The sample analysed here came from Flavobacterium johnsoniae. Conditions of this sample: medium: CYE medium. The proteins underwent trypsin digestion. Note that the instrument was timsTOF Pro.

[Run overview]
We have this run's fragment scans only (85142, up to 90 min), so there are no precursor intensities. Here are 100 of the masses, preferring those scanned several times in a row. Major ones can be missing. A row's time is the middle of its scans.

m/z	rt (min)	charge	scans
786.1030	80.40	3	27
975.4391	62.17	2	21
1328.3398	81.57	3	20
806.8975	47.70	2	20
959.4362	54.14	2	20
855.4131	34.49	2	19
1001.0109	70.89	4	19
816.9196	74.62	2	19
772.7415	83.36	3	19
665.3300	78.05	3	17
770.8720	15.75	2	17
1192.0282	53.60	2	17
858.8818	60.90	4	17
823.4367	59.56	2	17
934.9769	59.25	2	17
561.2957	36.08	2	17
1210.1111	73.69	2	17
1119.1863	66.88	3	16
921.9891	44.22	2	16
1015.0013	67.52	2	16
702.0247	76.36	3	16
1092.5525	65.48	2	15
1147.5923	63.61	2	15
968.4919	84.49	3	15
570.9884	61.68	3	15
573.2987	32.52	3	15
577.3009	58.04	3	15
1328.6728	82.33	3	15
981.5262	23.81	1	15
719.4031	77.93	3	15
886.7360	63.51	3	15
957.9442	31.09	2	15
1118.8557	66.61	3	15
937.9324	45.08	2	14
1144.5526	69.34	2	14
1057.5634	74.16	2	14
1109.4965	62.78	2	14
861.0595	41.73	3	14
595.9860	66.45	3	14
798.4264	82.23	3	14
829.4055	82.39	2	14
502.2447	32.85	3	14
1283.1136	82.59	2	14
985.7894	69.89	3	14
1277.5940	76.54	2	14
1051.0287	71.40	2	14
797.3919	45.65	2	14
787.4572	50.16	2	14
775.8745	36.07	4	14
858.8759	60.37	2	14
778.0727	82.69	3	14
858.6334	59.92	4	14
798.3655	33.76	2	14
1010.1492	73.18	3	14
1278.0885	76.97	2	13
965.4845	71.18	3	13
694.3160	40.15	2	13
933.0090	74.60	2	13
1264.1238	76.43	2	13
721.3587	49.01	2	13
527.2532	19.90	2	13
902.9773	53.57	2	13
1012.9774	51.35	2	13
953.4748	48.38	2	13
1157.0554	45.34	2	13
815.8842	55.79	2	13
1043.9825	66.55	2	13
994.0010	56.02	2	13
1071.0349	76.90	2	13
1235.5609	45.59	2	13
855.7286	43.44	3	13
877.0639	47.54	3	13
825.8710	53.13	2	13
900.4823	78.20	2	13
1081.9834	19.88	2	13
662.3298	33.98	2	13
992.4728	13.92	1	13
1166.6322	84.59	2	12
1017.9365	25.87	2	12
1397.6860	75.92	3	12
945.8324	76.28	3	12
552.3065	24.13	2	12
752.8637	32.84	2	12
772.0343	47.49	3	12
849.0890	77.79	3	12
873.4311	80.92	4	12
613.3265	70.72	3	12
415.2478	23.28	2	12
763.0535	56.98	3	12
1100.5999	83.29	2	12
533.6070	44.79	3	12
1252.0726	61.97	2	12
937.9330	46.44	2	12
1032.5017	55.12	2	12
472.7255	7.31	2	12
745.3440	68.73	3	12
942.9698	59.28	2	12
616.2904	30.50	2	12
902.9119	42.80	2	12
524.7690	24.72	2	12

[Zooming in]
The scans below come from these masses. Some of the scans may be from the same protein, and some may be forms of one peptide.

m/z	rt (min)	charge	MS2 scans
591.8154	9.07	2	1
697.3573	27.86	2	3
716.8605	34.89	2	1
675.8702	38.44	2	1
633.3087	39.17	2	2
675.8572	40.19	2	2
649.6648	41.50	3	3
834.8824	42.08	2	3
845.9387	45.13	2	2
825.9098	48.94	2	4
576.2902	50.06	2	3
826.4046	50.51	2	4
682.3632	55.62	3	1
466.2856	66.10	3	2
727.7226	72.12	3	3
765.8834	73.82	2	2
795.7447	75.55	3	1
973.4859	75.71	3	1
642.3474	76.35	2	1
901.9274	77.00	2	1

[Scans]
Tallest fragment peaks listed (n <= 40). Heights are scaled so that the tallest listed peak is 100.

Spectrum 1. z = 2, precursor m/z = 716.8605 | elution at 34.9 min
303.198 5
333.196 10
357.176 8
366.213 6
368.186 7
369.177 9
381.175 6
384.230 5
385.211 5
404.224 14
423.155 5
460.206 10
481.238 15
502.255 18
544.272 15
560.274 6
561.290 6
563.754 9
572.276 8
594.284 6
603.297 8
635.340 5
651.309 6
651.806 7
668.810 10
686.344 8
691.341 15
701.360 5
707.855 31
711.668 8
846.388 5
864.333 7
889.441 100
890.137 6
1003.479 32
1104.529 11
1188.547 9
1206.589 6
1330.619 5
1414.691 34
ID: LNTTNPTGTEAWK - near certain
Source protein: Glucose-6-phosphate isomerase (pgi, A5FLZ7)
Marked peaks: 889.441 -> y(8) | 1003.479 -> y(9) | 707.855 -> precursor-H2O++ | 502.255 -> y(9)++ | 544.272 -> b(5) | 691.341 -> y(6) | 404.224 -> y(3) | 1104.529 -> y(10) | 333.196 -> y(2) | 1188.547 -> y(11)-NH3 | 603.297 -> y(11)++ | 357.176 -> int. PTGT | 651.806 -> y(12)-NH3++ | 594.284 -> y(11)-H2O++ | 651.309 -> y(12)-H2O++

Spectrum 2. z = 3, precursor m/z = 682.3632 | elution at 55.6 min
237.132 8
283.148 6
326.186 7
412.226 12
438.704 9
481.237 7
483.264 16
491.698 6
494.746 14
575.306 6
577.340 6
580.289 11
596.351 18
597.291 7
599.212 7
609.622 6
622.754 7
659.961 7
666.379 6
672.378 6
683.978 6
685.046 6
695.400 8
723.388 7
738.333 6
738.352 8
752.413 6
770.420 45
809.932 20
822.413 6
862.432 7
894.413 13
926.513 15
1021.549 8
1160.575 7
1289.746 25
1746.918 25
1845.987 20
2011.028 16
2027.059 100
ID: QAVENDVHILGVSSLAAGHK - very likely
Source protein: methylmalonyl-CoA mutase (Fjoh_0014, A5FP21)
Marked peaks: 770.420 -> y(8) | 1289.746 -> y(13) | 1746.918 -> y(17) | 1845.987 -> y(18) | 596.351 -> y(6) | 483.264 -> y(5) | 926.513 -> y(10) | 494.746 -> b(9)-H2O++ | 412.226 -> y(4) | 580.289 -> b(11)-NH3++ | 438.704 -> b(8)-NH3++ | 752.413 -> y(15)++ | 738.333 -> b(7)-H2O

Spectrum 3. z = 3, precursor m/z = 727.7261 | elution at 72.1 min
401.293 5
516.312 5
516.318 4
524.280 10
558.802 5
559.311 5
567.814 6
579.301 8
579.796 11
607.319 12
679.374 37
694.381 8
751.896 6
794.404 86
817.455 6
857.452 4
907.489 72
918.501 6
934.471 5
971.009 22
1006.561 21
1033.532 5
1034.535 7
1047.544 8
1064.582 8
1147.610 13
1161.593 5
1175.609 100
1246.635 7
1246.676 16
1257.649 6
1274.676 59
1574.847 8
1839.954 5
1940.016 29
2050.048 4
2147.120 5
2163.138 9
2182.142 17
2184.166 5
ID: IQVEHPITEQVIDYDLIR - near certain
Source protein: Biotin carboxylase (SAMN05444388_111143, A0A1M5TIG9)
Marked peaks: 1175.609 -> b(10) | 794.404 -> y(6) | 907.489 -> y(7) | 1274.676 -> b(11) | 679.374 -> y(5) | 1940.016 -> y(16) | 1006.561 -> y(8) | 1246.676 -> a(11) | 1147.610 -> a(10) | 607.319 -> b(5) | 579.796 -> b(10)-NH3++ | 524.280 -> b(9)++ | 694.381 -> b(12)++ | 1047.544 -> b(9) | 579.301 -> b(10)-H2O++ | 1574.847 -> y(13) | 1034.535 -> y(17)++ | 1246.635 -> y(10)-NH3 | 918.501 -> b(8) | 751.896 -> b(13)++ | 1257.649 -> b(11)-NH3 | 567.814 -> y(9)++ | 817.455 -> b(7) | 516.312 -> y(4) | 401.293 -> y(3) | 558.802 -> y(9)-H2O++ | 2050.048 -> y(17)-H2O

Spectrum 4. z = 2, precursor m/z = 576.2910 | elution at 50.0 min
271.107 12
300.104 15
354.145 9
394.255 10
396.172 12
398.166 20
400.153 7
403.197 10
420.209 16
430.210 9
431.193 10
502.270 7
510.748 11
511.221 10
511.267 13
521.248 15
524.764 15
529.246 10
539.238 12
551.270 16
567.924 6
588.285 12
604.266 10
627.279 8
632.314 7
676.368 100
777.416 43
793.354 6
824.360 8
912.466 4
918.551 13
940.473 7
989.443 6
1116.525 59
ID: NPYTPADFVK - very likely
Source protein: CubicO group peptidase, beta-lactamase class C family (SAMN05444388_11120, A0A1M5T7T5)
Marked peaks: 676.368 -> y(6) | 777.416 -> y(7) | 510.748 -> y(9)-NH3++ | 431.193 -> int. PADF | 627.279 -> b(6)-NH3 | 940.473 -> y(8)

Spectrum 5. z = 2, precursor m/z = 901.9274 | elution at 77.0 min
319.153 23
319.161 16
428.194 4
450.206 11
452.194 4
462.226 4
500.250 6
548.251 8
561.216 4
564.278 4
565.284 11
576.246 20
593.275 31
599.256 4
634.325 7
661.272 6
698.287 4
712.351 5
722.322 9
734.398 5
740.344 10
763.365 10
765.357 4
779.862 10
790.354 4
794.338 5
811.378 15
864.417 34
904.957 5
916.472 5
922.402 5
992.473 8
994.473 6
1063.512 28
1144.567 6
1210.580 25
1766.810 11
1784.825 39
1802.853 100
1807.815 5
ID: LMSNFFAQTEALMN[Deamidated]GK - very likely
Source protein: Glucose-6-phosphate isomerase (pgi, A5FLZ7)
Marked peaks: 1802.853 -> precursor | 864.417 -> y(8) | 593.275 -> b(5) | 1063.512 -> y(10) | 1210.580 -> y(11) | 576.246 -> b(5)-NH3 | 319.161 -> y(3) | 811.378 -> b(7) | 565.284 -> a(5) | 450.206 -> y(4) | 763.365 -> y(7) | 779.862 -> y(14)++ | 740.344 -> b(6) | 992.473 -> y(9) | 634.325 -> y(6) | 712.351 -> a(6) | 922.402 -> b(8)-NH3 | 428.194 -> b(4)-H2O

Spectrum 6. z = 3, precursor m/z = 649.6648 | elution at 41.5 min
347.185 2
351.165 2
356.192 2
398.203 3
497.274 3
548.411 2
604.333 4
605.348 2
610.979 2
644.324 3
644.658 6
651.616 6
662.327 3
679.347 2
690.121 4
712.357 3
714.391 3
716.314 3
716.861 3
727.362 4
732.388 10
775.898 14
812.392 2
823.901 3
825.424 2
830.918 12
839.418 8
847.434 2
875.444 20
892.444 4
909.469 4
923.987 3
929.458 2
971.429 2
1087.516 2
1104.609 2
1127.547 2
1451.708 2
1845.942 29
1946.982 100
ID: TPAQVQAEFDKQGLSAEK - very likely
Source protein: Glucose-6-phosphate isomerase (pgi, A5FLZ7)
Marked peaks: 1946.982 -> precursor | 1845.942 -> y(17) | 830.918 -> y(15)-NH3++ | 732.388 -> y(7) | 839.418 -> y(15)++ | 604.333 -> y(6) | 892.444 -> b(17)-NH3++ | 497.274 -> b(5) | 716.861 -> y(13)-H2O++ | 398.203 -> b(4) | 714.391 -> y(7)-H2O | 825.424 -> b(8) | 679.347 -> b(7)-NH3 | 356.192 -> int. QVQ | 1087.516 -> b(10)

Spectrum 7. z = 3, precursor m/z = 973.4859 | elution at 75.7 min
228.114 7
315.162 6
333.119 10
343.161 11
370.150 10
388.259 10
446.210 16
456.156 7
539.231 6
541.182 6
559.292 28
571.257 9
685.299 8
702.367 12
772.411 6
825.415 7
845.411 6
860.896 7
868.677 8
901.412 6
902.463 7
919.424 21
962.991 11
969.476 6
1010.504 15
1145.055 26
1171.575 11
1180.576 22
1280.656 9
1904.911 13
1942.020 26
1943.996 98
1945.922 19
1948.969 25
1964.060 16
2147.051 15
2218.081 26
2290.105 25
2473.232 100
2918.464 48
ID: MSNIIAAAEITNADAIHPGYGFLSENAK - very likely
Source protein: Biotin carboxylase (SAMN05444388_111143, A0A1M5TIG9)
Marked peaks: 2473.232 -> y(24) | 559.292 -> b(5) | 2218.081 -> y(21) | 1145.055 -> y(22)++ | 1180.576 -> y(23)++ | 446.210 -> b(4) | 1010.504 -> y(9)-H2O | 2147.051 -> y(20) | 1904.911 -> y(18) | 343.161 -> int. AAAE | 1171.575 -> y(23)-H2O++ | 333.119 -> b(3) | 315.162 -> y(3)-NH3 | 845.411 -> y(16)++ | 772.411 -> b(8)

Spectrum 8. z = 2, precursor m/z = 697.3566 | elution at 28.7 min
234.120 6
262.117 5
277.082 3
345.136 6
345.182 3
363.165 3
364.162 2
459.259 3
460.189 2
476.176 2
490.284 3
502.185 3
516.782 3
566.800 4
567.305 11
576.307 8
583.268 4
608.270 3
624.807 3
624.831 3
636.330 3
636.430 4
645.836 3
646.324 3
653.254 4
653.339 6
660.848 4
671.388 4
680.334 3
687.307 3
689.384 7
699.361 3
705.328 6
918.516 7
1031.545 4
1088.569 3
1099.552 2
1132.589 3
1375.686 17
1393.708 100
ID: NFTNEVISGERK - very likely
Source protein: Glucose-6-phosphate isomerase (pgi, A5FLZ7)
Marked peaks: 1393.708 -> precursor | 576.307 -> y(5) | 689.384 -> y(6) | 234.120 -> a(2) | 262.117 -> b(2) | 1031.545 -> y(9) | 671.388 -> y(6)-H2O | 566.800 -> y(10)++ | 363.165 -> b(3) | 459.259 -> y(8)++ | 1132.589 -> y(10) | 687.307 -> b(6)-H2O

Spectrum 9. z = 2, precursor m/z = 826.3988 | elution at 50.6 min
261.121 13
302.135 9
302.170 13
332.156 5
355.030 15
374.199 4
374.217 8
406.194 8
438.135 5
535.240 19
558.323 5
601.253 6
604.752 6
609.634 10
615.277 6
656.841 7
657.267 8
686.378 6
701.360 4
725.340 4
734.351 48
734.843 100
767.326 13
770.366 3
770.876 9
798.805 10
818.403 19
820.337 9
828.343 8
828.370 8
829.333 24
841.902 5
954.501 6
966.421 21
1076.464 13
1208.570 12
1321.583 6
ID: LAPYLQQATMESN[Deamidated]GK - likely
Source protein: Glucose-6-phosphate isomerase (pgi, A5FLZ7), if the peptide is right
Marked peaks: 734.351 -> y(13)++ | 966.421 -> y(9) | 535.240 -> y(5) | 1076.464 -> y(10)-H2O | 767.326 -> y(7) | 302.135 -> y(3)-NH3 | 820.337 -> y(8)-H2O | 406.194 -> y(4) | 686.378 -> b(6) | 558.323 -> b(5) | 701.360 -> int. PYLQQA | 725.340 -> y(13)-H2O++

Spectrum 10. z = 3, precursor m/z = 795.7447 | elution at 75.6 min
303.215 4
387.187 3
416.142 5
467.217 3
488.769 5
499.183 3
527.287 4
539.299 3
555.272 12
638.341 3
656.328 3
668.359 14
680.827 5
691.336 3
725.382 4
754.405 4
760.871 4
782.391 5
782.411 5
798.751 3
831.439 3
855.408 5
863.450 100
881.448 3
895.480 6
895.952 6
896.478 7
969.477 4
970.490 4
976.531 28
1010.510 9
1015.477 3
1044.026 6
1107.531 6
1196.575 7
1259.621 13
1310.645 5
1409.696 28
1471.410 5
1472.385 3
ID: APESAVINIDGENVIPEVYEVK - very likely
Source protein: Glucose-6-phosphate isomerase (pgi, A5FLZ7)
Marked peaks: 863.450 -> y(7) | 1409.696 -> b(14) | 976.531 -> y(8) | 668.359 -> b(7) | 555.272 -> b(6) | 1010.510 -> b(10) | 1196.575 -> b(12) | 895.480 -> b(9) | 782.411 -> b(8) | 488.769 -> y(8)++ | 416.142 -> int. DGEN | 754.405 -> a(8) | 387.187 -> int. ESAV

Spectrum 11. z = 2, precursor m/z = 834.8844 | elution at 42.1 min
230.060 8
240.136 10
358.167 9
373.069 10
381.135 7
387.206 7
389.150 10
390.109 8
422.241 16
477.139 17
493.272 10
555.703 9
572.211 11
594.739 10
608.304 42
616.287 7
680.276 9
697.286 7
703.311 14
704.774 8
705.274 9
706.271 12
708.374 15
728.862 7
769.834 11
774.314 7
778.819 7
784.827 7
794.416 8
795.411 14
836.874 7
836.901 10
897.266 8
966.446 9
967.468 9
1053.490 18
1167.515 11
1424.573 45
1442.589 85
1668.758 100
ID: no reliable match

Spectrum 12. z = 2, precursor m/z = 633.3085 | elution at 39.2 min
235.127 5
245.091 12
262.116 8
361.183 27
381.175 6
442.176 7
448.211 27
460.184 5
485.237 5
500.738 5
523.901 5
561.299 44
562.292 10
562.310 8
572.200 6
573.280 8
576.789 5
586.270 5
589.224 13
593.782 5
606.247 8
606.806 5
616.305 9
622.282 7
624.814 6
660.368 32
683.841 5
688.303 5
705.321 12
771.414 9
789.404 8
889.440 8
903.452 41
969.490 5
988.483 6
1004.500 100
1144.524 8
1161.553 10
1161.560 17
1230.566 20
Compared with scan 8, the neutral mass is about 128.10 Da lighter. Shared peaks include that scan's b(2). Shifted by that mass: scan 8's y(5) to 448.211 (y(4) here), y(6) to 561.299 (y(5) here), y(9) to 903.452 (y(8) here), y(10) to 1004.500 (y(9) here).
ID: NFTNEVISGER - near certain
Source protein: Glucose-6-phosphate isomerase (pgi, A5FLZ7)
Marked peaks: 1004.500 -> y(9) | 561.299 -> y(5) | 903.452 -> y(8) | 660.368 -> y(6) | 361.183 -> y(3) | 448.211 -> y(4) | 589.224 -> b(5)-NH3 | 245.091 -> b(2)-NH3 | 705.321 -> b(6) | 789.404 -> y(7) | 606.247 -> b(5) | 262.116 -> b(2) | 460.184 -> b(4)-NH3

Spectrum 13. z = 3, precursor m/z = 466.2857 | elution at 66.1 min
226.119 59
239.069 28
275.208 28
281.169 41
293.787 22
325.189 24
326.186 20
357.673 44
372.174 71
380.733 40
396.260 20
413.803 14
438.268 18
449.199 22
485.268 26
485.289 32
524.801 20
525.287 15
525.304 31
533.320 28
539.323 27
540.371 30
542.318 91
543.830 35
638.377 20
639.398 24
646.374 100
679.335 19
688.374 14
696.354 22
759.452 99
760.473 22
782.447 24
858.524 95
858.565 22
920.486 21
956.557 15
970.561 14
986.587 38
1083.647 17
ID: TLVPQVIEELKK - near certain
Source protein: methylmalonyl-CoA mutase (Fjoh_0014, A5FP21)
Marked peaks: 646.374 -> y(5) | 759.452 -> y(6) | 858.524 -> y(7) | 542.318 -> y(9)++ | 372.174 -> int. IEE | 226.119 -> int. PQ | 986.587 -> y(8) | 485.289 -> y(8)-NH3++ | 533.320 -> y(9)-H2O++ | 275.208 -> y(2) | 539.323 -> b(5) | 639.398 -> y(11)-H2O++ | 696.354 -> int. PQVIEE | 638.377 -> b(6) | 438.268 -> int. LVPQ | 1083.647 -> y(9)

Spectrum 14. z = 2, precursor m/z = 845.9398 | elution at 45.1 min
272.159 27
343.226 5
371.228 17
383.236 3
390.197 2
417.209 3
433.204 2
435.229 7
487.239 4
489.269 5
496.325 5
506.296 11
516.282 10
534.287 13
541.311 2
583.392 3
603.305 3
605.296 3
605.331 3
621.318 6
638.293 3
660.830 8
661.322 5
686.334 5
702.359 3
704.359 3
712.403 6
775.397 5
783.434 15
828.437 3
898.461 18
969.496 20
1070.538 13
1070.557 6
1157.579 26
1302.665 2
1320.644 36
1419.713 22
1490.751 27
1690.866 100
ID: TVAVYSTADAESLHVK - near certain
Source protein: Biotin carboxylase (SAMN05444388_111143, A0A1M5TIG9)
Marked peaks: 1690.866 -> precursor | 1320.644 -> y(12) | 1490.751 -> y(14) | 272.159 -> b(3) | 1157.579 -> y(11) | 1419.713 -> y(13) | 969.496 -> y(9) | 898.461 -> y(8) | 371.228 -> b(4) | 783.434 -> y(7) | 534.287 -> b(5) | 506.296 -> a(5) | 516.282 -> b(5)-H2O | 660.830 -> y(12)++ | 1070.557 -> y(10) | 712.403 -> y(6) | 621.318 -> b(6) | 496.325 -> y(4) | 775.397 -> b(8)-H2O | 704.359 -> b(7)-H2O | 603.305 -> b(6)-H2O | 383.236 -> y(3)

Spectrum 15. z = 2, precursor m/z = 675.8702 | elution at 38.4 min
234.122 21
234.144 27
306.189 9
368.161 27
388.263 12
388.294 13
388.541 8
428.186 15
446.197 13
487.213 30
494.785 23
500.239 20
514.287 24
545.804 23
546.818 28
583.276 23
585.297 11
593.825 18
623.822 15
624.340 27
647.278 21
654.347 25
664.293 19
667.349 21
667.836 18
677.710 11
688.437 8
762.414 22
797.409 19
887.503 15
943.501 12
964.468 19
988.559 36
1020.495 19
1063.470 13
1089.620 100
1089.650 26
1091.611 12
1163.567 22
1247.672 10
ID: NFTTAEGIELKK - very likely
Source protein: methylmalonyl-CoA mutase (Fjoh_0014, A5FP21)
Marked peaks: 1089.620 -> y(10) | 988.559 -> y(9) | 494.785 -> y(9)++ | 234.122 -> a(2) | 647.278 -> b(6)-NH3 | 667.349 -> precursor-NH3++ | 664.293 -> b(6) | 887.503 -> y(8) | 446.197 -> b(4)-H2O | 388.294 -> y(3)

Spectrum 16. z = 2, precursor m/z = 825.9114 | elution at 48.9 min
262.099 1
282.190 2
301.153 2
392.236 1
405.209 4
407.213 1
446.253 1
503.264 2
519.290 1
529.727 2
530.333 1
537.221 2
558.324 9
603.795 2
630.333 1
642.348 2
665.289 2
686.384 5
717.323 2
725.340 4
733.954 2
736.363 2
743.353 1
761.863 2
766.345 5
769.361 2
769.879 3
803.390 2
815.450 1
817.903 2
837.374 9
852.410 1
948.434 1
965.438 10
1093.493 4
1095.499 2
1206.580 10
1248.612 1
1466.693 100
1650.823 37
ID: LAPYLQQATMESNGK - near certain
Source protein: Glucose-6-phosphate isomerase (pgi, A5FLZ7)
Marked peaks: 1466.693 -> y(13) | 1650.823 -> precursor | 965.438 -> y(9) | 1206.580 -> y(11) | 558.324 -> b(5) | 837.374 -> y(8) | 766.345 -> y(7) | 686.384 -> b(6) | 1093.493 -> y(10) | 405.209 -> y(4) | 725.340 -> y(13)-NH3++ | 769.361 -> y(14)++ | 301.153 -> y(3)-NH3 | 603.795 -> y(11)++ | 665.289 -> y(6) | 530.333 -> a(5)

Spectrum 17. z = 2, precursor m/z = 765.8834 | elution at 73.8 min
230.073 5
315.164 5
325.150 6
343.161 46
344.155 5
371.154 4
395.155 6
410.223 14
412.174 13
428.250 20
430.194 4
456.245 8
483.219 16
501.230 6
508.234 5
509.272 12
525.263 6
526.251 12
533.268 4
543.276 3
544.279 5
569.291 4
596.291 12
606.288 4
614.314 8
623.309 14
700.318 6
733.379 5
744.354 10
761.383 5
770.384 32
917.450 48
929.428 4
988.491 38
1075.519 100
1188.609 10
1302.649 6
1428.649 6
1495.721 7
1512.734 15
ID: no peptide assigned

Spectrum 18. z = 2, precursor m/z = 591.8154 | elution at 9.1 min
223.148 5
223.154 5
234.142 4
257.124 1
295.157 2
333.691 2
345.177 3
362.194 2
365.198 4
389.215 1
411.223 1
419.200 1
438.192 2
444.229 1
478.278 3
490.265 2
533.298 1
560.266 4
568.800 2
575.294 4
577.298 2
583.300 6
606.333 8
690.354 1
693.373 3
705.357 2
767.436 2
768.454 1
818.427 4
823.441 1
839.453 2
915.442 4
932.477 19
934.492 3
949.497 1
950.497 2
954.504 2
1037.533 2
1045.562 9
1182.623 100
ID: HINLQSQQSK - near certain
Source protein: methylmalonyl-CoA mutase (Fjoh_0014, A5FP21)
Marked peaks: 1182.623 -> precursor | 932.477 -> y(8) | 1045.562 -> y(9) | 606.333 -> b(5) | 583.300 -> precursor-NH3++ | 223.154 -> a(2) | 818.427 -> y(7) | 234.142 -> y(2) | 365.198 -> b(3) | 915.442 -> y(8)-NH3 | 560.266 -> y(5)-NH3 | 345.177 -> y(3)-NH3 | 478.278 -> b(4) | 693.373 -> b(6) | 577.298 -> y(5) | 705.357 -> y(6) | 295.157 -> b(5)-NH3++ | 490.265 -> y(4) | 949.497 -> b(8) | 411.223 -> b(7)++

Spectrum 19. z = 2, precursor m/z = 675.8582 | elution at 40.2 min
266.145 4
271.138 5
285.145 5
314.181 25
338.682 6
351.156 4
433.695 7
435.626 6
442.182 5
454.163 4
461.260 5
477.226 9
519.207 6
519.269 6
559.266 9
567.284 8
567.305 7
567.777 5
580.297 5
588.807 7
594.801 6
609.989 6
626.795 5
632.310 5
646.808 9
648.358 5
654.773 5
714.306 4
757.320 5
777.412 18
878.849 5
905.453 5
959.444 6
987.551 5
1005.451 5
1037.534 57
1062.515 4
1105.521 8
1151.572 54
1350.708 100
ID: AKNPYTPADFVK - very likely
Source protein: CubicO group peptidase, beta-lactamase class C family (SAMN05444388_11120, A0A1M5T7T5)
Marked peaks: 1350.708 -> precursor | 1037.534 -> y(9) | 1151.572 -> y(10) | 314.181 -> b(3) | 777.412 -> y(7) | 567.284 -> y(10)-H2O++ | 1105.521 -> b(10) | 338.682 -> y(6)++ | 519.269 -> y(9)++ | 567.777 -> y(10)-NH3++

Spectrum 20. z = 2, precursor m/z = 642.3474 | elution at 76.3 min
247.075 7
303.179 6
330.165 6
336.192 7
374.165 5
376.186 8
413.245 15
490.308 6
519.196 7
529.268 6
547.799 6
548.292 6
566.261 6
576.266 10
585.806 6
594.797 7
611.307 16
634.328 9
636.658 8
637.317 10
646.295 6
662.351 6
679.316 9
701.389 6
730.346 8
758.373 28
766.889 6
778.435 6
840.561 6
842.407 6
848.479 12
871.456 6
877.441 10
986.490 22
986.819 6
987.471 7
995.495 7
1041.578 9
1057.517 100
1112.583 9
ID: IIADIFEFTSK - near certain
Source protein: methylmalonyl-CoA mutase (Fjoh_0014, A5FP21)
Marked peaks: 1057.517 -> y(9) | 758.373 -> y(6) | 986.490 -> y(8) | 611.307 -> y(5) | 413.245 -> b(4) | 376.186 -> int. DIF | 529.268 -> y(9)++ | 585.806 -> y(10)++ | 871.456 -> y(7)

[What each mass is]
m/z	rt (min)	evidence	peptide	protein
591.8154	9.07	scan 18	HINLQSQQSK	methylmalonyl-CoA mutase (A5FP21)
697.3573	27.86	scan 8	NFTNEVISGERK	pgi
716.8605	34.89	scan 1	LNTTNPTGTEAWK	pgi
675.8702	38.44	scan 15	NFTTAEGIELKK	methylmalonyl-CoA mutase (A5FP21)
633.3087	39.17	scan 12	NFTNEVISGER	pgi
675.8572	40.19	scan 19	AKNPYTPADFVK	CubicO group peptidase, beta-lactamase class C family (A0A1M5T7T5)
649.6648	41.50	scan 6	TPAQVQAEFDKQGLSAEK	pgi
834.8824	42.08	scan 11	unknown	-
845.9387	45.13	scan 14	TVAVYSTADAESLHVK	Biotin carboxylase (A0A1M5TIG9)
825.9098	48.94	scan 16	LAPYLQQATMESNGK	pgi
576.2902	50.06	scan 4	NPYTPADFVK	CubicO group peptidase, beta-lactamase class C family (A0A1M5T7T5)
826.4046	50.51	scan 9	LAPYLQQATMESN[Deamidated]GK (uncertain)	pgi, if the peptide is right
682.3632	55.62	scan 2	QAVENDVHILGVSSLAAGHK	methylmalonyl-CoA mutase (A5FP21)
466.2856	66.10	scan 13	TLVPQVIEELKK	methylmalonyl-CoA mutase (A5FP21)
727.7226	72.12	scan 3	IQVEHPITEQVIDYDLIR	Biotin carboxylase (A0A1M5TIG9)
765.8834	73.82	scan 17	unknown	-
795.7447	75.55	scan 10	APESAVINIDGENVIPEVYEVK	pgi
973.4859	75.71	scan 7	MSNIIAAAEITNADAIHPGYGFLSENAK	Biotin carboxylase (A0A1M5TIG9)
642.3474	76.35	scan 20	IIADIFEFTSK	methylmalonyl-CoA mutase (A5FP21)
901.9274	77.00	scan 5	LMSNFFAQTEALMN[Deamidated]GK	pgi

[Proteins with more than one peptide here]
- Scans 1, 5, 6, 8, 10, 12 and 16: 7 peptides of Glucose-6-phosphate isomerase (pgi, A5FLZ7). These scans cover residues 3-15, 104-125, 130-141, 345-359 and 420-453 of its 547 residues. Scan 9 may belong here too.
- Scans 2, 13, 15, 18 and 20: 5 peptides of methylmalonyl-CoA mutase (Fjoh_0014, A5FP21). These scans cover residues 8-17, 29-40, 212-222 and 630-661 of its 711 residues.
- Scans 3, 7 and 14: 3 peptides of Biotin carboxylase (SAMN05444388_111143, A0A1M5TIG9). These scans cover residues 28-43, 63-90 and 293-310 of its 448 residues.
- Scans 4 and 19: 2 peptides of CubicO group peptidase, beta-lactamase class C family (SAMN05444388_11120, A0A1M5T7T5). These scans cover residues 148-159 of its 487 residues.